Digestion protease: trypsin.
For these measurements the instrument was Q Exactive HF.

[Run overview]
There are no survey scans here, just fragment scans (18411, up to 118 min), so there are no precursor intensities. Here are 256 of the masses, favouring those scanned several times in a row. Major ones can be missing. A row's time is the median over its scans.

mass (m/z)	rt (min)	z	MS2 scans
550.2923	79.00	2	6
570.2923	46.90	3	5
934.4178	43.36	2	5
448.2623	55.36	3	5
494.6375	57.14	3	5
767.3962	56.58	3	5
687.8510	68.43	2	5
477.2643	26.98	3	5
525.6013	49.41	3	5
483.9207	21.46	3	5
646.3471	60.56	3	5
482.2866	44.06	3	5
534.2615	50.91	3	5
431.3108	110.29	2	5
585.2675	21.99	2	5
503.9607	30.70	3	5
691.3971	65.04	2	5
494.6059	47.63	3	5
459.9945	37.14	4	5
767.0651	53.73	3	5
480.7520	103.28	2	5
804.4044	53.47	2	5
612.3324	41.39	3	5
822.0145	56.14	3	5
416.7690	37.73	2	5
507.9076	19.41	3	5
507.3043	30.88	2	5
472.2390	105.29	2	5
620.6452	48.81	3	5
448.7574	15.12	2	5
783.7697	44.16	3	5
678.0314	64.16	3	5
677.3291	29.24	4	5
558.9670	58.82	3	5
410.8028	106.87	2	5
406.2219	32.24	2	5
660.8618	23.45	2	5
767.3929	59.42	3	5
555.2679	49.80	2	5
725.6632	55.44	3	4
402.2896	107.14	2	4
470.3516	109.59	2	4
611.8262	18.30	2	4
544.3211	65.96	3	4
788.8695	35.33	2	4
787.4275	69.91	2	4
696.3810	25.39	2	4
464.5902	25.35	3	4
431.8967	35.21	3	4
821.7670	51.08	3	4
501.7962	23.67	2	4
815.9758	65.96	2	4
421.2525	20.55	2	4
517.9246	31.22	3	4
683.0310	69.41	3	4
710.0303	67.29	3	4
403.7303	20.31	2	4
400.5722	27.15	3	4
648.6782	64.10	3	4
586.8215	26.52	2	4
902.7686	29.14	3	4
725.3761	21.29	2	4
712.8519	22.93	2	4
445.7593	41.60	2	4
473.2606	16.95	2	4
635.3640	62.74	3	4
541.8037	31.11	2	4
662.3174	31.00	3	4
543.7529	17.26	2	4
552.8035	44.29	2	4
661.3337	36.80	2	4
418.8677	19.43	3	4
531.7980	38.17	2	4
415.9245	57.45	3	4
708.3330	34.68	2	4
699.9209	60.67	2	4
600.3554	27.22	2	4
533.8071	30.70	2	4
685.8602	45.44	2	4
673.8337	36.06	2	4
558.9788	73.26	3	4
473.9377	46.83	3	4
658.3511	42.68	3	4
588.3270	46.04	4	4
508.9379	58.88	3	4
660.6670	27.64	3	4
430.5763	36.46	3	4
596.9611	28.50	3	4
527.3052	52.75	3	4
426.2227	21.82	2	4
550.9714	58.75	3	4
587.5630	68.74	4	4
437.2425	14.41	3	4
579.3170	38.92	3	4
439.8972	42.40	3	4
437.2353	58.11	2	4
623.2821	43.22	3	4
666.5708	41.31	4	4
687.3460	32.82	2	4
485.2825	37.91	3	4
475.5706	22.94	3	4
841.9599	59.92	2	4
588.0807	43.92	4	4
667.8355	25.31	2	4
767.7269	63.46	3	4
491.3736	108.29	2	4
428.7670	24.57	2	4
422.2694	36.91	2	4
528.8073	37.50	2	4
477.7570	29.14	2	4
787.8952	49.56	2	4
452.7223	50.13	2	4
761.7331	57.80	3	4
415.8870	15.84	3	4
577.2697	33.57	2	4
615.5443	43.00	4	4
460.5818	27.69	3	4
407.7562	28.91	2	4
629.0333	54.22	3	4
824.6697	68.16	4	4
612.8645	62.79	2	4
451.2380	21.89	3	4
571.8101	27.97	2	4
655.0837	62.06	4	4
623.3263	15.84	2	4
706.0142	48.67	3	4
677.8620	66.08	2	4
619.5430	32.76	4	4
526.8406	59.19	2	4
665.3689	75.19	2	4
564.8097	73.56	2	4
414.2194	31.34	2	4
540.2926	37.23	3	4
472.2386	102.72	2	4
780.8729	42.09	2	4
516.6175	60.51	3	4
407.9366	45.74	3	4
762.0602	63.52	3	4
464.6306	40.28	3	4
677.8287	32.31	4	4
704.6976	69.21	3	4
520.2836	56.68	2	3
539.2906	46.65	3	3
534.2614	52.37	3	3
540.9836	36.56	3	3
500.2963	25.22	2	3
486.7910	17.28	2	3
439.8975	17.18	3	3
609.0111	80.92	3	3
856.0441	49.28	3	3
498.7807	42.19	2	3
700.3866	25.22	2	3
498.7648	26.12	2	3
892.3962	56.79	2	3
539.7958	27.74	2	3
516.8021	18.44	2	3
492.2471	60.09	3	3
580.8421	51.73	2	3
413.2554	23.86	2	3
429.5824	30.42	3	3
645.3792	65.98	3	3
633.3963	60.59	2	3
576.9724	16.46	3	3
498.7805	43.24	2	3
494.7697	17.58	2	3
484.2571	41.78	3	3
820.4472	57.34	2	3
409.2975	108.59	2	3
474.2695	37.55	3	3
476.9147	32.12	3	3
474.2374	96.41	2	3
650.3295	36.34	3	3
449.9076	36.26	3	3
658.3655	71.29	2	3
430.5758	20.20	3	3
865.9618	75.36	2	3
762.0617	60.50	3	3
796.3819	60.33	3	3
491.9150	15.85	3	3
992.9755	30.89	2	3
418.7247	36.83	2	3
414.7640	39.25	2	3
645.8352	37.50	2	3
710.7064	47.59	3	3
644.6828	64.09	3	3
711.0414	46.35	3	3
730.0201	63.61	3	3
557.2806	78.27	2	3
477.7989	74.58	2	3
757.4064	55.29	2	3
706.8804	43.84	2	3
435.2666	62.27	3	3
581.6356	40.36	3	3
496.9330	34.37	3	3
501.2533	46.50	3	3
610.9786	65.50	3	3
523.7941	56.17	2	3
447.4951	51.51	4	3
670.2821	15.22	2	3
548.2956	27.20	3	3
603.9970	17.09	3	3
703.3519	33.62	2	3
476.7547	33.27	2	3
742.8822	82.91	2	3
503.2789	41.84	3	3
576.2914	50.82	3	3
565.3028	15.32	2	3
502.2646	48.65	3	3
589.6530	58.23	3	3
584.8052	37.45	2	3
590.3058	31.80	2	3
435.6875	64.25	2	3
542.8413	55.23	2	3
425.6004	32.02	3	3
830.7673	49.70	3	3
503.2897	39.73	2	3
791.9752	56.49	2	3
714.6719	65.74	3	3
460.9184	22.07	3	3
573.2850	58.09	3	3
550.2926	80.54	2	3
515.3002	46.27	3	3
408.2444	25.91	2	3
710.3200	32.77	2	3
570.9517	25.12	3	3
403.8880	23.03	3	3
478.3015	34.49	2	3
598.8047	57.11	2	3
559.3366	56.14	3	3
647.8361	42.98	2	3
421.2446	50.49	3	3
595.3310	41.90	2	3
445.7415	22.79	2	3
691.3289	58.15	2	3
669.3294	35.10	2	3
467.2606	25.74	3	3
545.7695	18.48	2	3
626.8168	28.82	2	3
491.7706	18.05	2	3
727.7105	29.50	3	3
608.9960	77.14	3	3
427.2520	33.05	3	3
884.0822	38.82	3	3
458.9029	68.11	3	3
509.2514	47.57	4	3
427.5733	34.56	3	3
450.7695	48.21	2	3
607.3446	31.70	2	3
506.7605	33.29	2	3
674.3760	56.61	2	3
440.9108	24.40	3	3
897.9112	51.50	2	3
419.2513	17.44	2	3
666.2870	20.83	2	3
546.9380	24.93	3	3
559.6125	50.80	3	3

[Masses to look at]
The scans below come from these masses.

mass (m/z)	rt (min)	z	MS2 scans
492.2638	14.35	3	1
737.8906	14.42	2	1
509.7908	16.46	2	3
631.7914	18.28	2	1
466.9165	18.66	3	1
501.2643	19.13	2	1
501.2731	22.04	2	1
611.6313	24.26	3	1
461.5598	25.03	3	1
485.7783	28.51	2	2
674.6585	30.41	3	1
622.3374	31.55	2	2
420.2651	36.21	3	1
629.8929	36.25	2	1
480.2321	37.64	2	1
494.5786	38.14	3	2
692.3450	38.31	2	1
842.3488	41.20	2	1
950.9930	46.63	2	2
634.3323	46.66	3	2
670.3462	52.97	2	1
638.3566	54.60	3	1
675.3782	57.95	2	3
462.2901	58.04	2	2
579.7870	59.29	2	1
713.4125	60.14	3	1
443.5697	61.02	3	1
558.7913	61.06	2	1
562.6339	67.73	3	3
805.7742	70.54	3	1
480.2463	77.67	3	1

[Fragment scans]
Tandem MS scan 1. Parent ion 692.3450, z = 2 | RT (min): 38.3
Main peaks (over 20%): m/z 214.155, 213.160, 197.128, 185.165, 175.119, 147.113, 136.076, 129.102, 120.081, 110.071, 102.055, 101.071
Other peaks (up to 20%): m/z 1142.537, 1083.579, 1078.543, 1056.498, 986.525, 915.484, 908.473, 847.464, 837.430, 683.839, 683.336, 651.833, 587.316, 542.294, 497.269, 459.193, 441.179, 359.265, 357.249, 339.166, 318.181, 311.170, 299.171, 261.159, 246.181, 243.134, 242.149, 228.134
Fragment ions: y1 +K = 147.11 | y2 +V = 246.18 | y3 +L = 359.27 | y7 = 837.43 | y8 +A = 908.47 | y10 +SM[+15.9949] = 1142.54 | b2 +QL = 242.15 | y1-H2O = 129.10 | y10-CH4SO = 1078.54 | b3-H2O = 311.17 | b4-NH3 = 459.19 | a1 = 101.07 | a2 = 214.16 | parent-H2O++ = 683.34 | imm. E = 102.06 | imm. F = 120.08 | parent-H2O++ iso1 = 683.84
Possible sequences:
  QLSM[+15.9949]AEDSFLVK (strong, 90%)

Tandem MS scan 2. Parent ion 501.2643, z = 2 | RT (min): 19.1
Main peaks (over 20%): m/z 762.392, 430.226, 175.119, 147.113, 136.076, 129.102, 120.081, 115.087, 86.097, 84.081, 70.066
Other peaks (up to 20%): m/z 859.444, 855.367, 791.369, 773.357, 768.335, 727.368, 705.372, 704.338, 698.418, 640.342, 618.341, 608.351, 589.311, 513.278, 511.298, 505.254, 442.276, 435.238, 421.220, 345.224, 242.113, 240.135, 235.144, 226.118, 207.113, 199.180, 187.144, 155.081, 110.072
Fragment ions: y1 +R = 175.12 | y3 +AV = 345.22 | y4 +C[+57.0215] = 505.25 | y5 +L = 618.34 | y6 +S = 705.37 | y7 +G = 762.39 | y8 +P = 859.44 | y8++ = 430.23 | b3 +AAP = 240.14 | y8-H2O++ = 421.22 | a2 = 115.09 | PG internal = 155.08 | APG internal = 226.12 | PGS internal = 242.11 | imm. P = 70.07 | imm. L/I = 86.10
Possible sequences:
  AAPGSLC[+57.0215]AVR (very strong, 99%)

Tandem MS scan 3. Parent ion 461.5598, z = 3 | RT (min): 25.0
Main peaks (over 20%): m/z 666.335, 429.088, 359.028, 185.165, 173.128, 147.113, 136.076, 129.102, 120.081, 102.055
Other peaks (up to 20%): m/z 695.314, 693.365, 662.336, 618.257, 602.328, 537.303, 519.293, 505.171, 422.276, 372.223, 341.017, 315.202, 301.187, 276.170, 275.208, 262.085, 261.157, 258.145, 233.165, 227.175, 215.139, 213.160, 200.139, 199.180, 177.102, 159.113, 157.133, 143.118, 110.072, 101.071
Fragment ions: y1 +K = 147.11 | y2 +K = 275.21 | y3 +F = 422.28 | y4 +D = 537.30 | b2 +NM[+15.9949] = 262.09 | b4 +QD = 505.17 | b5 +L = 618.26 | y1-H2O = 129.10 | y4-H2O = 519.29 | imm. Q = 101.07 | imm. E = 102.06 | imm. F = 120.08
Possible sequences:
  NM[+15.9949]QDLVEDFKK (very strong, 99%)

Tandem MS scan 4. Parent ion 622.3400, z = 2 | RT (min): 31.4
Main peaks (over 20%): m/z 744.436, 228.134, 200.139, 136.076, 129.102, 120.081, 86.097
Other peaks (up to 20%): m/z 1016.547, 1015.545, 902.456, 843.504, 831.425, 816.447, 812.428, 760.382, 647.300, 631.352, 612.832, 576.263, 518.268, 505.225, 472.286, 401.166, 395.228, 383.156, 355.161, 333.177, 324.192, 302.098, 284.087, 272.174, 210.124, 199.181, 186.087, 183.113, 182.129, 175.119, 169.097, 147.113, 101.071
Fragment ions: no assignments
Possible sequences: unknown

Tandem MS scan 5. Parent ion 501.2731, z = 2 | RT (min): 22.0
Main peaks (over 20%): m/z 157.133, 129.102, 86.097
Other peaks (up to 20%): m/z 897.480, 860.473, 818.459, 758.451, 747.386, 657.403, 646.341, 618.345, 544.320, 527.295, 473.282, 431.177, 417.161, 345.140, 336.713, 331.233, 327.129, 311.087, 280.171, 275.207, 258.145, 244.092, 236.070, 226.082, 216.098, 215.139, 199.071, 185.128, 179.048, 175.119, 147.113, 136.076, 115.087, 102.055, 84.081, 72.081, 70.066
Fragment ions: y1 +R = 175.12 | y4 +NIA = 473.28 | y5 +A = 544.32 | y6 +I = 657.40 | y7 +T = 758.45 | b2 +NE = 244.09 | b3 +T = 345.14 | y5-NH3 = 527.30 | b2-H2O = 226.08 | b3-H2O = 327.13 | a2 = 216.10 | IA-CO internal = 157.13 | IA internal = 185.13 | TI internal = 215.14 | imm. L/I = 86.10 | imm. E = 102.06
Possible sequences:
  NETIANIAR (very strong, 99%)

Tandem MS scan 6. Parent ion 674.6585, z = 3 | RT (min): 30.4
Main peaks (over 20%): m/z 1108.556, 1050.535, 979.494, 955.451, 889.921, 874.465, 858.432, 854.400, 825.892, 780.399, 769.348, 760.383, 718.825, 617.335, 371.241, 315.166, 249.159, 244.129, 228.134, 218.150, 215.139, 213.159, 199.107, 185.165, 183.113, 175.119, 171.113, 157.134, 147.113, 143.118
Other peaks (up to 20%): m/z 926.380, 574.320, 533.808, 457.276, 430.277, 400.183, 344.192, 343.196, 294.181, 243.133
Fragment ions: y1 +K = 147.11 | y2 +A = 218.15 | y14++ = 718.83 | y15++ +T = 769.35 | y16++ +I = 825.89 | y17++ +G = 854.40 | y18++ +A = 889.92 | b3 +SGV = 244.13 | b4 +A = 315.17 | GVA internal = 228.13 | AGIT internal = 343.20
Possible sequences:
  SGVAGITGGSSDMRDVENAAK (strong, 90%)

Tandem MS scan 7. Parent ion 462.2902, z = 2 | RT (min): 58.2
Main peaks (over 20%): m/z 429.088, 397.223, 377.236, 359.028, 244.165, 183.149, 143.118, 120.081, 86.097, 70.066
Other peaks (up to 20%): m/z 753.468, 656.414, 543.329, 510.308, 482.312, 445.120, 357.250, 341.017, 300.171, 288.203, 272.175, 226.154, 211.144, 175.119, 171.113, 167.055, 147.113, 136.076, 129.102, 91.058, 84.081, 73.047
Fragment ions: y1 +K = 147.11 | y2 +P = 244.17 | y3 +L = 357.25 | y4 +W = 543.33 | y5 +I = 656.41 | y6 +P = 753.47 | y6++ = 377.24 | b2 +GL = 171.11 | y1-H2O = 129.10 | y2-H2O = 226.15 | a2 = 143.12 | LP-CO internal = 183.15 | LP internal = 211.14 | IW-CO internal = 272.18 | IW internal = 300.17 | PIW internal = 397.22 | LPIW internal = 510.31 | imm. P = 70.07 | imm. K-NH3 = 84.08 | imm. L/I = 86.10
Possible sequences:
  GLPIWLPK (very strong, 99%)

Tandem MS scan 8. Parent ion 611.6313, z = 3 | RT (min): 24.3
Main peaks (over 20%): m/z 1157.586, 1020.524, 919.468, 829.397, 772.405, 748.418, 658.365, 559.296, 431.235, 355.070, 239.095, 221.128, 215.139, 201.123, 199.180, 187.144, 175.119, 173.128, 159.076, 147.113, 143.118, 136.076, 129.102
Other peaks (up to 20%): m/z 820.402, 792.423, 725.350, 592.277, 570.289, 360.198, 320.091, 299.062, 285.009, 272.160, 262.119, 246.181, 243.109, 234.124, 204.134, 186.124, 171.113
Fragment ions: y1 +R = 175.12 | y3 +AN = 360.20 | y4 +A = 431.24 | y5 +Q = 559.30 | y6 +V = 658.37 | y7 +N = 772.41 | y8 +F = 919.47 | y9 +T = 1020.52 | y10 +H = 1157.59 | b2 +SA = 159.08 | y10-H2O++ = 570.29 | y14-NH3++ = 829.40
Possible sequences:
  SAQNFQHTFNVQAANR (very strong, 99%)

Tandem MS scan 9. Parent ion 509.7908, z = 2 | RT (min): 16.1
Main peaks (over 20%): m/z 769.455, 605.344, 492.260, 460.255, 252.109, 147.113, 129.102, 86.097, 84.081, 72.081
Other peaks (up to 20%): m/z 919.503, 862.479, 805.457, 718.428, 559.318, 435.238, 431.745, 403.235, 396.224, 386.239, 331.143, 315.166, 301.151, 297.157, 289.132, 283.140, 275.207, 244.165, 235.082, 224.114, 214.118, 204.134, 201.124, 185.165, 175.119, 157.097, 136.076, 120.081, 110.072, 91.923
Fragment ions: y1 +K = 147.11 | y2 +K = 275.21 | y3 +C[+57.0215] = 435.24 | y4 +G = 492.26 | y5 +L = 605.34 | y6 +I = 718.43 | y7 +S = 805.46 | y7++ = 403.24 | y8 +G = 862.48 | y8++ = 431.75 | y9 +G = 919.50 | y9++ = 460.26 | b2 +VG = 157.10 | b3 +G = 214.12 | b4 +S = 301.15 | b4-H2O = 283.14 | b5-H2O = 396.22 | a2 = 129.10 | SI internal = 201.12 | C[+57.0215]K internal = 289.13 | GGSI internal = 315.17 | LGC[+57.0215] internal = 331.14 | imm. V = 72.08 | imm. K-NH3 = 84.08 | imm. L/I = 86.10
Possible sequences:
  VGGSILGC[+57.0215]KK (very strong, 99%)

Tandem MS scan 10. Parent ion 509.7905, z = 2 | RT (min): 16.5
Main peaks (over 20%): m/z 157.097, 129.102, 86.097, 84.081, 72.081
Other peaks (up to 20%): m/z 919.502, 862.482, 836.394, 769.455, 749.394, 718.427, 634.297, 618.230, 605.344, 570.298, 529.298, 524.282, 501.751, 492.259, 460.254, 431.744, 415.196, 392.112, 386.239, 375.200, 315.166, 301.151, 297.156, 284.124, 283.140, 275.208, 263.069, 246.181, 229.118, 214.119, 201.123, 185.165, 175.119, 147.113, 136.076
Same precursor as scan 9 and at about the same time. The peaks in common include that scan's y2, y4, y5, y6, y8, y8++, y9 and y9++.
Fragment ions: y1 +K = 147.11 | y2 +K = 275.21 | y4 +GC[+57.0215] = 492.26 | y5 +L = 605.34 | y6 +I = 718.43 | y8 +GS = 862.48 | y8++ = 431.74 | y9 +G = 919.50 | y9++ = 460.25 | b2 +VG = 157.10 | b3 +G = 214.12 | b4 +S = 301.15 | b4-H2O = 283.14 | a2 = 129.10 | SI internal = 201.12 | GGSI internal = 315.17 | imm. V = 72.08 | imm. K-NH3 = 84.08 | imm. L/I = 86.10
Possible sequences:
  VGGSILGC[+57.0215]KK (very strong, 99%)

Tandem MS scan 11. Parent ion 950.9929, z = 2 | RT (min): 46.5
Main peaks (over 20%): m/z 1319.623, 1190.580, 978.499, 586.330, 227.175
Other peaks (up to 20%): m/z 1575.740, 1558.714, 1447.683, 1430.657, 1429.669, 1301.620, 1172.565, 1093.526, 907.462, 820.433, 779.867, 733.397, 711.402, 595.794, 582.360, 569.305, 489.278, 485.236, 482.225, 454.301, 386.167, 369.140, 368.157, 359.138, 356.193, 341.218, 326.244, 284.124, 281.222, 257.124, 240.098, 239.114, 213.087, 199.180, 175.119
Fragment ions: y1 +R = 175.12 | y5 = 489.28 | y6 +P = 586.33 | y7 +F = 733.40 | y8 +S = 820.43 | y9 +S = 907.46 | y10 +A = 978.50 | y11 +D = 1093.53 | y12 +P = 1190.58 | y12++ = 595.79 | y13 +E = 1319.62 | y14 +Q = 1447.68 | y15 +Q = 1575.74 | b2 +LL = 227.18 | b3 +V = 326.24 | b4 +Q = 454.30 | b5 +Q = 582.36 | b6 +E = 711.40 | y6-NH3 = 569.31 | y12-H2O = 1172.57 | y13-H2O = 1301.62 | y14-H2O = 1429.67 | y14-NH3 = 1430.66 | y15-NH3 = 1558.71 | y15-NH3++ = 779.87 | a2 = 199.18 | PD internal = 213.09 | QQ internal = 257.12 | PDA internal = 284.12 | LVQ internal = 341.22 | VQQ internal = 356.19 | QQE-H2O internal = 368.16 | QQE internal = 386.17 | VQQE internal = 485.24
Possible sequences:
  LLVQQEPDASSFPSGGIR (very strong, 99%)

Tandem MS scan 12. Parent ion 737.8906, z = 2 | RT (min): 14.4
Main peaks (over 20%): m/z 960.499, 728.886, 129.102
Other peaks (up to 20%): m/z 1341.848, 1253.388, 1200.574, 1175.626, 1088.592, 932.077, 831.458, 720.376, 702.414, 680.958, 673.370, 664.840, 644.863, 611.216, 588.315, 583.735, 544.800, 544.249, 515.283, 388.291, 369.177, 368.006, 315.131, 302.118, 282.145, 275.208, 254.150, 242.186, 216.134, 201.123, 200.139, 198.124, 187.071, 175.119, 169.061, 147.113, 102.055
Fragment ions: y1 +K = 147.11 | y2 +K = 275.21 | y3 +L = 388.29 | y6 +AEN = 702.41 | y7 +E = 831.46 | y8 +E = 960.50 | y9 +K = 1088.59 | y9++ = 544.80 | y10 +S = 1175.63 | y10++ = 588.32 | y11++ +L = 644.86 | y12++ +G = 673.37 | b2 +EG = 187.07 | b5 +LSK = 515.28 | b10++ = 544.25 | b11 +L = 1200.57 | b12++ +K = 664.84 | y1-H2O = 129.10 | b2-H2O = 169.06 | b3-H2O = 282.15 | b4-H2O = 369.18 | a1 = 102.06 | parent-H2O++ = 728.89 | SK-H2O internal = 198.12 | LS internal = 201.12 | SK internal = 216.13 | LK internal = 242.19 | AEN internal = 315.13
Possible sequences:
  EGLSKEEAENLKK (very strong, 99%)

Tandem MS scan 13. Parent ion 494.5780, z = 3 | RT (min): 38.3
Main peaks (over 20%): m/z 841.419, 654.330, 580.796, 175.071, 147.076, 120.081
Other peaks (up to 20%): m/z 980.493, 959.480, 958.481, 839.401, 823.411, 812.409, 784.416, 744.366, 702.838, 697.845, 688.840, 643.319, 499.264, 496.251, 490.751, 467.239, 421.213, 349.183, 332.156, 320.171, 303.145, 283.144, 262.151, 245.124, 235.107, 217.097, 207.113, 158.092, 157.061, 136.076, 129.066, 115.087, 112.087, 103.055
Fragment ions: y2 +SR = 262.15 | y3 +S = 349.18 | y4 +F = 496.25 | y5 +F = 643.32 | y6 +T = 744.37 | y7 +P = 841.42 | y7++ = 421.21 | y8++ +R = 499.26 | y9++ +Y = 580.80 | y10++ +F = 654.33 | y11++ +S = 697.85 | b2 +SS = 175.07 | b7 = 839.40 | y1-NH3 = 158.09 | y2-NH3 = 245.12 | y3-NH3 = 332.16 | y7-H2O = 823.41 | y8-NH3 = 980.49 | y8-NH3++ = 490.75 | y11-H2O++ = 688.84 | b2-H2O = 157.06 | a2 = 147.08 | SF-CO internal = 207.11 | SF-H2O internal = 217.10 | SF internal = 235.11 | YR internal = 320.17 | FYR internal = 467.24 | imm. R-NH3 = 112.09 | imm. F = 120.08 | imm. Y = 136.08
Possible sequences:
  SSFYRPTFFSSR (very strong, 99%)

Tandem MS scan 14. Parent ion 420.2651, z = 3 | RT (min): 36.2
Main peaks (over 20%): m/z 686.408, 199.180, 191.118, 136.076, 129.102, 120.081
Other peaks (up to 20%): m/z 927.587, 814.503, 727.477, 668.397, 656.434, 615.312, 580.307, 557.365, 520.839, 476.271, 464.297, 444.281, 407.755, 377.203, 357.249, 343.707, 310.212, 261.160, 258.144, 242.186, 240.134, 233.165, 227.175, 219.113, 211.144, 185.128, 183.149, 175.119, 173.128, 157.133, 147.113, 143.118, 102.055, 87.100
Fragment ions: y1 +K = 147.11 | y3 +TE = 377.20 | y4 +V = 476.27 | y6 +PL = 686.41 | y6++ = 343.71 | y7 +K = 814.50 | y7++ = 407.76 | y8 +I = 927.59 | y8++ = 464.30 | y9++ +I = 520.84 | b2 +AF = 219.11 | y1-H2O = 129.10 | y2-H2O = 258.14 | y6-H2O = 668.40 | a2 = 191.12 | PL-CO internal = 183.15 | II-CO internal = 199.18 | PL internal = 211.14 | II internal = 227.18 | FI-CO internal = 233.17 | IK internal = 242.19 | FI internal = 261.16 | PLV internal = 310.21 | imm. E = 102.06 | imm. F = 120.08
Possible sequences:
  AFIIKPLVTEK (very strong, 99%)

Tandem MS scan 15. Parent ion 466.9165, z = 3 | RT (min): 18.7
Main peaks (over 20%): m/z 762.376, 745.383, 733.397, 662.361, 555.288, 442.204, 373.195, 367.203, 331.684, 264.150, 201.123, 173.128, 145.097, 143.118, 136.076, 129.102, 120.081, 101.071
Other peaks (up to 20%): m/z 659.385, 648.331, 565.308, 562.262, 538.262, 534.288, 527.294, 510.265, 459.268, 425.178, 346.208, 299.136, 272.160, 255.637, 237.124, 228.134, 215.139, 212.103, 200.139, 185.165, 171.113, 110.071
Fragment ions: y3++ +AAK = 145.10 | y4 +G = 346.21 | y6 +ST = 534.29 | y7 +N = 648.33 | y8 +P = 745.38 | y8++ = 373.20 | b5 = 442.20 | b6 +I = 555.29 | y1-H2O = 129.10 | y2-H2O = 200.14 | y2-NH3 = 201.12 | y3-NH3 = 272.16 | b5-NH3 = 425.18 | b6-NH3 = 538.26 | b8-H2O = 733.40 | a2 = 101.07 | a6 = 527.29 | PNS internal = 299.14
Possible sequences:
  AGAQNIVPNSTGAAK (very strong, 99%)

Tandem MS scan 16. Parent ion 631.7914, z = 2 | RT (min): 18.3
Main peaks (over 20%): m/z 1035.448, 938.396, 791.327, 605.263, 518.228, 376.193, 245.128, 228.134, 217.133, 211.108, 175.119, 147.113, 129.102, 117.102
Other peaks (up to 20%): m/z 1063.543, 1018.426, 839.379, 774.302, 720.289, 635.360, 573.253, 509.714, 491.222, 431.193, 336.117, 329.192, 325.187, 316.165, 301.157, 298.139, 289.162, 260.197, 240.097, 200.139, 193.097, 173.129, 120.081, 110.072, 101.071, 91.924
Fragment ions: y1 +R = 175.12 | y2 +N = 289.16 | y3 +S = 376.19 | y4 +D = 491.22 | y5 +N = 605.26 | y6 +D = 720.29 | y7 +A = 791.33 | y8 +F = 938.40 | y9 +P = 1035.45 | y9++ = 518.23 | b2 +VQ = 228.13 | b3 +P = 325.19 | y7-NH3 = 774.30 | y9-NH3 = 1018.43 | y9-NH3++ = 509.71 | y10-H2O++ = 573.25 | b2-NH3 = 211.11 | a2 = 200.14 | PF-CO internal = 217.13 | PF internal = 245.13 | PFA internal = 316.17 | PFAD internal = 431.19 | imm. Q = 101.07 | imm. F = 120.08
Possible sequences:
  VQPFADNDSNR (very strong, 99%)

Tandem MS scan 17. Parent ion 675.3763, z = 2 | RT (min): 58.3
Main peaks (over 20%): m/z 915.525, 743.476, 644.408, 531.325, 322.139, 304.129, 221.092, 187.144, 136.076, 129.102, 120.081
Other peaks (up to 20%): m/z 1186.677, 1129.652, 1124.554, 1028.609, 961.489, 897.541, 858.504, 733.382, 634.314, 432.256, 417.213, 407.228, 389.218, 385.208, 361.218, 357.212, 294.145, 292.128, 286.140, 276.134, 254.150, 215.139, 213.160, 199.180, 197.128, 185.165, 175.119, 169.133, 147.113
Fragment ions: no assignments
Possible sequences: no confident match

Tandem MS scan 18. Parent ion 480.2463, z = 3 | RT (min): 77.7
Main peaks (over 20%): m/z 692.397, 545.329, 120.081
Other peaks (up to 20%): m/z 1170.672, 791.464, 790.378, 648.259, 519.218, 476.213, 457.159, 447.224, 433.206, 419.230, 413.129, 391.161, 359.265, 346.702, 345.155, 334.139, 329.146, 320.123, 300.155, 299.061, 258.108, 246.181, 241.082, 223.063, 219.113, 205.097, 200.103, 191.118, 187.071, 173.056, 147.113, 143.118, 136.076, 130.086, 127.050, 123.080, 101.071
Fragment ions: y1 +K = 147.11 | y2 +V = 246.18 | y3 +L = 359.27 | y5 +GE = 545.33 | y6 +F = 692.40 | y6++ = 346.70 | y7 +V = 791.46 | b2 +GD = 173.06 | b3 +F = 320.12 | b4 +A = 391.16 | b5 +Q = 519.22 | b6 +E = 648.26 | y1-NH3 = 130.09 | GE internal = 187.07 | FA-CO internal = 191.12 | AQ internal = 200.10 | FG internal = 205.10 | FA internal = 219.11 | QE internal = 258.11 | GEL internal = 300.16 | AQE internal = 329.15 | DFA internal = 334.14 | EVFG internal = 433.21 | FGEL internal = 447.22 | FAQE internal = 476.21 | imm. Q = 101.07 | imm. F = 120.08
Possible sequences:
  GDFAQEVFGELVK (very strong, 99%)

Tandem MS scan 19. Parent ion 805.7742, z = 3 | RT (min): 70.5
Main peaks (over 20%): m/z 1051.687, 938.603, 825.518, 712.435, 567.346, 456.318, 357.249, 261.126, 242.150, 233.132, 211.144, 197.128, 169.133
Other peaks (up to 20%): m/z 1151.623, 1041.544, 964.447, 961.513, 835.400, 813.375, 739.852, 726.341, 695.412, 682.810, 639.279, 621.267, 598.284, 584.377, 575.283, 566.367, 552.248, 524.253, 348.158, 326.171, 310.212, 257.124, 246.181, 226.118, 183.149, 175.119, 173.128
Fragment ions: y2 +VK = 246.18 | y4 +PL = 456.32 | y5 +Q = 584.38 | y6 +Q = 712.44 | y7 +L = 825.52 | y8 +L = 938.60 | y9 +L = 1051.69 | b2 +M[+15.9949]L = 261.13 | b3 +S = 348.16 | b5 +GF = 552.25 | b6 +S = 639.28 | b8 +PV = 835.40 | b9 +E = 964.45 | y5-NH3 = 567.35 | y6-NH3 = 695.41 | b2-CH4SO = 197.13 | b6-CH4SO = 575.28 | b6-H2O = 621.27 | a2 = 233.13 | a5 = 524.25 | PL-CO internal = 183.15 | PL internal = 211.14 | QP internal = 226.12 | QL internal = 242.15 | QQ internal = 257.12 | PLV internal = 310.21 | PVE internal = 326.17 | PVEGTN internal = 598.28
Possible sequences:
  M[+15.9949]LSGFSPVEGTNQLLLQQPLVK (very strong, 99%)

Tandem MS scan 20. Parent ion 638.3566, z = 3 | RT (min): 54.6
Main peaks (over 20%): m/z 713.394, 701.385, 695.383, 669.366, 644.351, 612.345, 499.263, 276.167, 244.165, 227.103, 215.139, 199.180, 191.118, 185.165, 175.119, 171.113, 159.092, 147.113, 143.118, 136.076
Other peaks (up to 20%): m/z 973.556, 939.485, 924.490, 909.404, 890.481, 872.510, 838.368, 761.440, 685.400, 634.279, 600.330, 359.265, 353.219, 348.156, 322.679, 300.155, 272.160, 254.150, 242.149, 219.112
Fragment ions: y1 +K = 147.11 | y3 +LV = 359.27 | y8 = 872.51 | y9 +T = 973.56 | y11++ +PE = 600.33 | b4 = 499.26 | b5 +L = 612.35 | b6 +T = 713.39 | b8 +PE = 939.49 | b6-H2O = 695.38 | a6 = 685.40 | DAI internal = 300.16
Possible sequences:
  NRIDLTPETDVDAILVK picked at isotope +1 (strong, 90%)

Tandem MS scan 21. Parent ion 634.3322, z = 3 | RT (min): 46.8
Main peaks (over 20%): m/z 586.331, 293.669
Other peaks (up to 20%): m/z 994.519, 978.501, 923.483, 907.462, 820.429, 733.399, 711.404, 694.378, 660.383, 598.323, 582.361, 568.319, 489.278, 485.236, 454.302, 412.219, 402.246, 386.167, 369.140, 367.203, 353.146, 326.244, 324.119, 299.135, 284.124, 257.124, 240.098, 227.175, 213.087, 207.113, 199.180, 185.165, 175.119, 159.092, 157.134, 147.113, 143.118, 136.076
Same neutral mass as scan 11, at another charge and at about the same time. Recurring here: that scan's b6, y1, y5, y6, y7, y8, y9 and y10.
Fragment ions: y1 +R = 175.12 | y4 +GGI = 402.25 | y5 +S = 489.28 | y6 +P = 586.33 | y6++ = 293.67 | y7 +F = 733.40 | y7++ = 367.20 | y8 +S = 820.43 | y9 +S = 907.46 | y10 +A = 978.50 | b2 +LL = 227.18 | b3 +V = 326.24 | b4 +Q = 454.30 | b5 +Q = 582.36 | b6 +E = 711.40 | b8 +PD = 923.48 | b9 +A = 994.52 | y6-H2O = 568.32 | b6-NH3 = 694.38 | a2 = 199.18 | PD internal = 213.09 | QQ internal = 257.12 | PDA internal = 284.12 | PSGG internal = 299.14 | QQE internal = 386.17 | PSGGI internal = 412.22 | VQQE internal = 485.24
Possible sequences:
  LLVQQEPDASSFPSGGIR (very strong, 99%)

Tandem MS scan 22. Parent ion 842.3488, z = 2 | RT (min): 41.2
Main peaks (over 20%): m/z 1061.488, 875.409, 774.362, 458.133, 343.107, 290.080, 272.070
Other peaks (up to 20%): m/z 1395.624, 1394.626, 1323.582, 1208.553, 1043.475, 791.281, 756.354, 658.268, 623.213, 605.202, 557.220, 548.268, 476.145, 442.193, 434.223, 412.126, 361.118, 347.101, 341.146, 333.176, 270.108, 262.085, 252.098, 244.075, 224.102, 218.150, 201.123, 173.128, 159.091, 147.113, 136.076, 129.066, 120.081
Fragment ions: y1 +K = 147.11 | y2 +A = 218.15 | y3 +D = 333.18 | y4 +T = 434.22 | y5 +N = 548.27 | y7 +PE = 774.36 | y8 +T = 875.41 | y9 +W = 1061.49 | y10 +F = 1208.55 | y11 +D = 1323.58 | y12 +A = 1394.63 | b2 +EC[+57.0215] = 290.08 | b3 +A = 361.12 | b4 +D = 476.15 | b5 +F = 623.21 | y2-NH3 = 201.12 | y7-H2O = 756.35 | y9-H2O = 1043.48 | b2-H2O = 272.07 | b3-H2O = 343.11 | b4-H2O = 458.13 | b5-H2O = 605.20 | b6-H2O = 791.28 | a2 = 262.09 | PEN internal = 341.15 | C[+57.0215]AD internal = 347.10 | TPEN internal = 442.19 | PENTD internal = 557.22 | imm. F = 120.08 | imm. W = 159.09 | y12 iso1 = 1395.62
Possible sequences:
  EC[+57.0215]ADFWTPENTDAK (strong, 90%)

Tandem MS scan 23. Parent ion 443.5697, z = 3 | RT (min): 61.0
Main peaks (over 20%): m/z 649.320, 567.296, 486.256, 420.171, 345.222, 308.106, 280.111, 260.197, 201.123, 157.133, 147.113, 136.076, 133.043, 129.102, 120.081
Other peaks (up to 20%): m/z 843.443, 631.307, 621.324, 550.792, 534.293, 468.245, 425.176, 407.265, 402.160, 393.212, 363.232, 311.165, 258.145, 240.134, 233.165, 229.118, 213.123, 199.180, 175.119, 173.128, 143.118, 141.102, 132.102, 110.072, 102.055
Fragment ions: y1 +K = 147.11 | y2 +L = 260.20 | y3 +F = 407.27 | y4 +C[+57.0215] = 567.30 | y6 +YI = 843.44 | y8++ +KE = 550.79 | b2 +DL = 229.12 | b4 +KE = 486.26 | b5 +Y = 649.32 | y1-H2O = 129.10 | b4-H2O = 468.25 | b5-H2O = 631.31 | a2 = 201.12 | a5 = 621.32 | KE-H2O internal = 240.13 | KE internal = 258.15 | C[+57.0215]F-CO internal = 280.11 | C[+57.0215]F internal = 308.11 | LKEY internal = 534.29 | imm. E = 102.06 | imm. F = 120.08 | imm. C(cam) = 133.04 | imm. Y = 136.08
Possible sequences:
  DLKEYIC[+57.0215]FLK (very strong, 99%)

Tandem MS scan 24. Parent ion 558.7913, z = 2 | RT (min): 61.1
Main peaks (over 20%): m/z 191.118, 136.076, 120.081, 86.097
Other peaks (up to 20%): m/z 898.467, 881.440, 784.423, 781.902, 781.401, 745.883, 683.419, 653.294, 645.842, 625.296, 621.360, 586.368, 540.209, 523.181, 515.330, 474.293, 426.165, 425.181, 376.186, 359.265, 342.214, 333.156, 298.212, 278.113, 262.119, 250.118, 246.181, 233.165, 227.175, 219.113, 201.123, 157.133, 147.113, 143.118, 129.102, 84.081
Fragment ions: y1 +K = 147.11 | y2 +V = 246.18 | y3 +L = 359.27 | y4 +D = 474.29 | y5 +F = 621.36 | y6 +Y = 784.42 | y7 +N = 898.47 | b2 +AF = 219.11 | b3 +N = 333.16 | y1-H2O = 129.10 | y7-NH3 = 881.44 | a2 = 191.12 | NY-CO internal = 250.12 | FN internal = 262.12 | NY internal = 278.11 | FDL internal = 376.19 | FNY internal = 425.18 | YFD internal = 426.17 | NYFD internal = 540.21 | imm. K-NH3 = 84.08 | imm. L/I = 86.10 | imm. F = 120.08 | imm. Y = 136.08
Possible sequences:
  AFNYFDLVK (very strong, 99%)

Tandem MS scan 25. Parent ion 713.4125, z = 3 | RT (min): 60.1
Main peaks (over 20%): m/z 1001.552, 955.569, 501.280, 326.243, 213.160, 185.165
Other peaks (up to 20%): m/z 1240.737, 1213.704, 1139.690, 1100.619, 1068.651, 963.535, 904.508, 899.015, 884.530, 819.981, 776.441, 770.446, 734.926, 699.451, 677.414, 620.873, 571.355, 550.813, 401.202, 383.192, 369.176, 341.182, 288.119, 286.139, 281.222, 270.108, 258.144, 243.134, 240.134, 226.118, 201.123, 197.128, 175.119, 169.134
Fragment ions: y1 +R = 175.12 | y7 = 776.44 | y8 +Q = 904.51 | y9 +P = 1001.55 | y9++ = 501.28 | y10 +V = 1100.62 | y10++ = 550.81 | y11 +I = 1213.70 | b2 +EL = 243.13 | VLI internal = 326.24
Possible sequences:
  ELQEGRVLIVPQNFVVAAR (very strong, 99%)

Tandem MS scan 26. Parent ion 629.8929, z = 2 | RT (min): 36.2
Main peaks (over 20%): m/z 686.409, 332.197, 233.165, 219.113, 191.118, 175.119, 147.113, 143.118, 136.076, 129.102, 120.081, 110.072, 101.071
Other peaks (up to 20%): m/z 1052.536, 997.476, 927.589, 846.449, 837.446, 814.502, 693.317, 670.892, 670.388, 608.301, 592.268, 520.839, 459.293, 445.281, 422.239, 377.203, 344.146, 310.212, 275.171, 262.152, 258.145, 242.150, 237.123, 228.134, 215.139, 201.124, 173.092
The same neutral mass as scan 14, at another charge and at about the same time. The peaks in common include scan 14's b2, y1, y3, y6, y7, y8 and y9++.
Fragment ions: y1 +K = 147.11 | y3 +TE = 377.20 | y6 +PLV = 686.41 | y7 +K = 814.50 | y8 +I = 927.59 | y9++ +I = 520.84 | b2 +AF = 219.11 | b3 +I = 332.20 | b4 +I = 445.28 | y1-H2O = 129.10 | y2-H2O = 258.15 | a2 = 191.12 | VT internal = 201.12 | PLV internal = 310.21 | imm. F = 120.08
Possible sequences:
  AFIIKPLVTEK (very strong, 99%)

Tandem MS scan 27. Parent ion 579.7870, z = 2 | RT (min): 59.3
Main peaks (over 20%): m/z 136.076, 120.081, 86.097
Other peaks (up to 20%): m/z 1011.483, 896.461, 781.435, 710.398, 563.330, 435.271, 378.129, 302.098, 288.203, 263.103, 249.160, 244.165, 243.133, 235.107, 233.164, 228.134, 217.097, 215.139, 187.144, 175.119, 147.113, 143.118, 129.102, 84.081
Fragment ions: y1 +R = 175.12 | y2 +I = 288.20 | y3 +F = 435.27 | y4 +Q = 563.33 | y5 +F = 710.40 | y6 +A = 781.44 | y7 +D = 896.46 | y8 +D = 1011.48 | b2 +FD = 263.10 | b3 +D = 378.13 | a2 = 235.11 | DDA internal = 302.10 | imm. L/I = 86.10 | imm. F = 120.08
Possible sequences:
  FDDAFQFIR (strong, 90%)

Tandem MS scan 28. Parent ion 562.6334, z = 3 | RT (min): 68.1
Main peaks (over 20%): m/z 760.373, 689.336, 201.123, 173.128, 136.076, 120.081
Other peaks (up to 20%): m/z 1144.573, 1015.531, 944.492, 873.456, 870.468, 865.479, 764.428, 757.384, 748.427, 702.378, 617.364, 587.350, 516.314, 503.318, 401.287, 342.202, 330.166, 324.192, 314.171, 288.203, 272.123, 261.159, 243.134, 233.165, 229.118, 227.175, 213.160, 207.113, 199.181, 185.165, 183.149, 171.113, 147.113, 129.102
Fragment ions: y1 +K = 147.11 | y6 = 689.34 | y7 +A = 760.37 | y8 +L = 873.46 | y9 +A = 944.49 | y10 +A = 1015.53 | y11 +E = 1144.57 | b2 +SL = 201.12 | b3 +E = 330.17 | y1-H2O = 129.10 | a2 = 173.13 | VI-CO internal = 185.17 | VI internal = 213.16 | EV internal = 229.12 | LE internal = 243.13 | EAA internal = 272.12 | IEA internal = 314.17 | LEV-H2O internal = 324.19 | LEV internal = 342.20 | imm. F = 120.08
Possible sequences:
  SLEVIEAALAGFNHSK (very strong, 99%)

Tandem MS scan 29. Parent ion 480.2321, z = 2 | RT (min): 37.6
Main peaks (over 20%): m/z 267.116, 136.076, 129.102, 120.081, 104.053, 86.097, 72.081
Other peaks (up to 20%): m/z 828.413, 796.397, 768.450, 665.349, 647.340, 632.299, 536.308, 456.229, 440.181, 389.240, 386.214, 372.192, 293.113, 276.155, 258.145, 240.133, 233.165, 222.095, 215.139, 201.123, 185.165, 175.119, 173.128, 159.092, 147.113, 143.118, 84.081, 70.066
Fragment ions: y1 +K = 147.11 | y2 +E = 276.16 | y3 +L = 389.24 | y4 +F = 536.31 | y5 +E = 665.35 | y6 +Y = 828.41 | y1-H2O = 129.10 | y2-H2O = 258.15 | y5-H2O = 647.34 | a2 = 267.12 | YE internal = 293.11 | YEF internal = 440.18 | imm. K-NH3 = 84.08 | imm. L/I = 86.10 | imm. M = 104.05 | imm. F = 120.08 | imm. Y = 136.08
Possible sequences:
  MYEFLEK (very strong, 98%)

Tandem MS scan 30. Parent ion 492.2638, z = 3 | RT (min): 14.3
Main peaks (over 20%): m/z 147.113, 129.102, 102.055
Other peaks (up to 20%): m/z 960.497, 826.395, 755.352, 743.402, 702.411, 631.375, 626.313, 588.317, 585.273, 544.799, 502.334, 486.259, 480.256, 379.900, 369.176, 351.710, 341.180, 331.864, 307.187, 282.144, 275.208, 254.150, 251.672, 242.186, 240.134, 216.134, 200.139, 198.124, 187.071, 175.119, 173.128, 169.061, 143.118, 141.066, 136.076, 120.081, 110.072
Same neutral mass as scan 12, in a different charge state and at about the same time. Shared peaks include that scan's b2, y1, y2, y6, y8, y9++ and y10++.
Fragment ions: y1 +K = 147.11 | y2 +K = 275.21 | y4 +NL = 502.33 | y4++ = 251.67 | y5 +E = 631.38 | y6 +A = 702.41 | y6++ = 351.71 | y8 +EE = 960.50 | y9++ +K = 544.80 | y10++ +S = 588.32 | b2 +EG = 187.07 | y1-H2O = 129.10 | y5-H2O++ = 307.19 | b2-H2O = 169.06 | b3-H2O = 282.14 | b4-H2O = 369.18 | b6-H2O = 626.31 | b7-H2O = 755.35 | b8-H2O = 826.40 | a1 = 102.06 | parent-H2O+++ = 486.26 | SK-H2O internal = 198.12 | SK internal = 216.13 | LK internal = 242.19
Possible sequences:
  EGLSKEEAENLKK (very strong, 99%)

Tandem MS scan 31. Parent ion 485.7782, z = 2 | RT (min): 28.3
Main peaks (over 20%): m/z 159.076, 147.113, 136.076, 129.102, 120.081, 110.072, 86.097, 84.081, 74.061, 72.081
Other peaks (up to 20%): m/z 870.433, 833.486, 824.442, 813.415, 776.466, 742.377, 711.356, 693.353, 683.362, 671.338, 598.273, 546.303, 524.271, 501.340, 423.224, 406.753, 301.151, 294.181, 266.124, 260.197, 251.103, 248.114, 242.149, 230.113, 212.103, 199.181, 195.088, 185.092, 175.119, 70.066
Fragment ions: y1 +K = 147.11 | y2 +L = 260.20 | y5 +AGL = 501.34 | y8 +AGF = 776.47 | y9 +G = 833.49 | b2 +HG = 195.09 | b3 +A = 266.12 | b7 = 598.27 | b8 +L = 711.36 | b9 +L = 824.44 | y1-H2O = 129.10 | b3-H2O = 248.11 | b8-H2O = 693.35 | a8 = 683.36 | AGL internal = 242.15 | imm. K-NH3 = 84.08 | imm. L/I = 86.10 | imm. H = 110.07 | imm. F = 120.08
Possible sequences:
  HGAGFAGLLK (very strong, 99%)

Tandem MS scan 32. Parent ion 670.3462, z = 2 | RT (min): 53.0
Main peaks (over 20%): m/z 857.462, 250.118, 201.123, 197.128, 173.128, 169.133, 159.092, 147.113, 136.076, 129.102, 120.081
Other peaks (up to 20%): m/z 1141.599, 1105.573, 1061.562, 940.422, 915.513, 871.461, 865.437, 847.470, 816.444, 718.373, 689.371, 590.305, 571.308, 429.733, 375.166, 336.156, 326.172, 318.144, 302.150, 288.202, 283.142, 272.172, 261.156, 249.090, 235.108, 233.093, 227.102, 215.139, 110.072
Fragment ions: y5 = 590.31 | y6 +V = 689.37 | y8 +PA = 857.46 | y10 +TF = 1105.57 | b2 +YA = 235.11 | b3 +T = 336.16 | b3-H2O = 318.14 | imm. F = 120.08 | imm. Y = 136.08 | imm. W = 159.09
Possible sequences:
  YATFPAVSAAWR (strong, 90%)

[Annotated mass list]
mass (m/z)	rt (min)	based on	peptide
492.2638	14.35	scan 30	EGLSKEEAENLKK
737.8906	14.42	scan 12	EGLSKEEAENLKK
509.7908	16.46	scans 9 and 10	VGGSILGC[+57.0215]KK
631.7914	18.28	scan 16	VQPFADNDSNR
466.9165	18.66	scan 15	AGAQNIVPNSTGAAK
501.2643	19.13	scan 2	AAPGSLC[+57.0215]AVR
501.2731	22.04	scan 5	NETIANIAR
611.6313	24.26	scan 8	SAQNFQHTFNVQAANR
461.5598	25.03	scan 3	NM[+15.9949]QDLVEDFKK
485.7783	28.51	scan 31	HGAGFAGLLK
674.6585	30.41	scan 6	SGVAGITGGSSDMRDVENAAK
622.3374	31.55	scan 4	no label
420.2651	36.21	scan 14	AFIIKPLVTEK
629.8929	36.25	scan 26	AFIIKPLVTEK
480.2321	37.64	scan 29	MYEFLEK
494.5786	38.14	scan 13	SSFYRPTFFSSR
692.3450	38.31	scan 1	QLSM[+15.9949]AEDSFLVK
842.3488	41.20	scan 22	EC[+57.0215]ADFWTPENTDAK
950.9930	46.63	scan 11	LLVQQEPDASSFPSGGIR
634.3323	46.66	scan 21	LLVQQEPDASSFPSGGIR
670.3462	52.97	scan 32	YATFPAVSAAWR
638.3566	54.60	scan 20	NRIDLTPETDVDAILVK picked at isotope +1
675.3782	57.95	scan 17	no label
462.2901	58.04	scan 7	GLPIWLPK
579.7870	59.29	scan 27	FDDAFQFIR
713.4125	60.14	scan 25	ELQEGRVLIVPQNFVVAAR
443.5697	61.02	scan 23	DLKEYIC[+57.0215]FLK
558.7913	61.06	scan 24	AFNYFDLVK
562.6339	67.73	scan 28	SLEVIEAALAGFNHSK
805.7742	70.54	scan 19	M[+15.9949]LSGFSPVEGTNQLLLQQPLVK
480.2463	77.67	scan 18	GDFAQEVFGELVK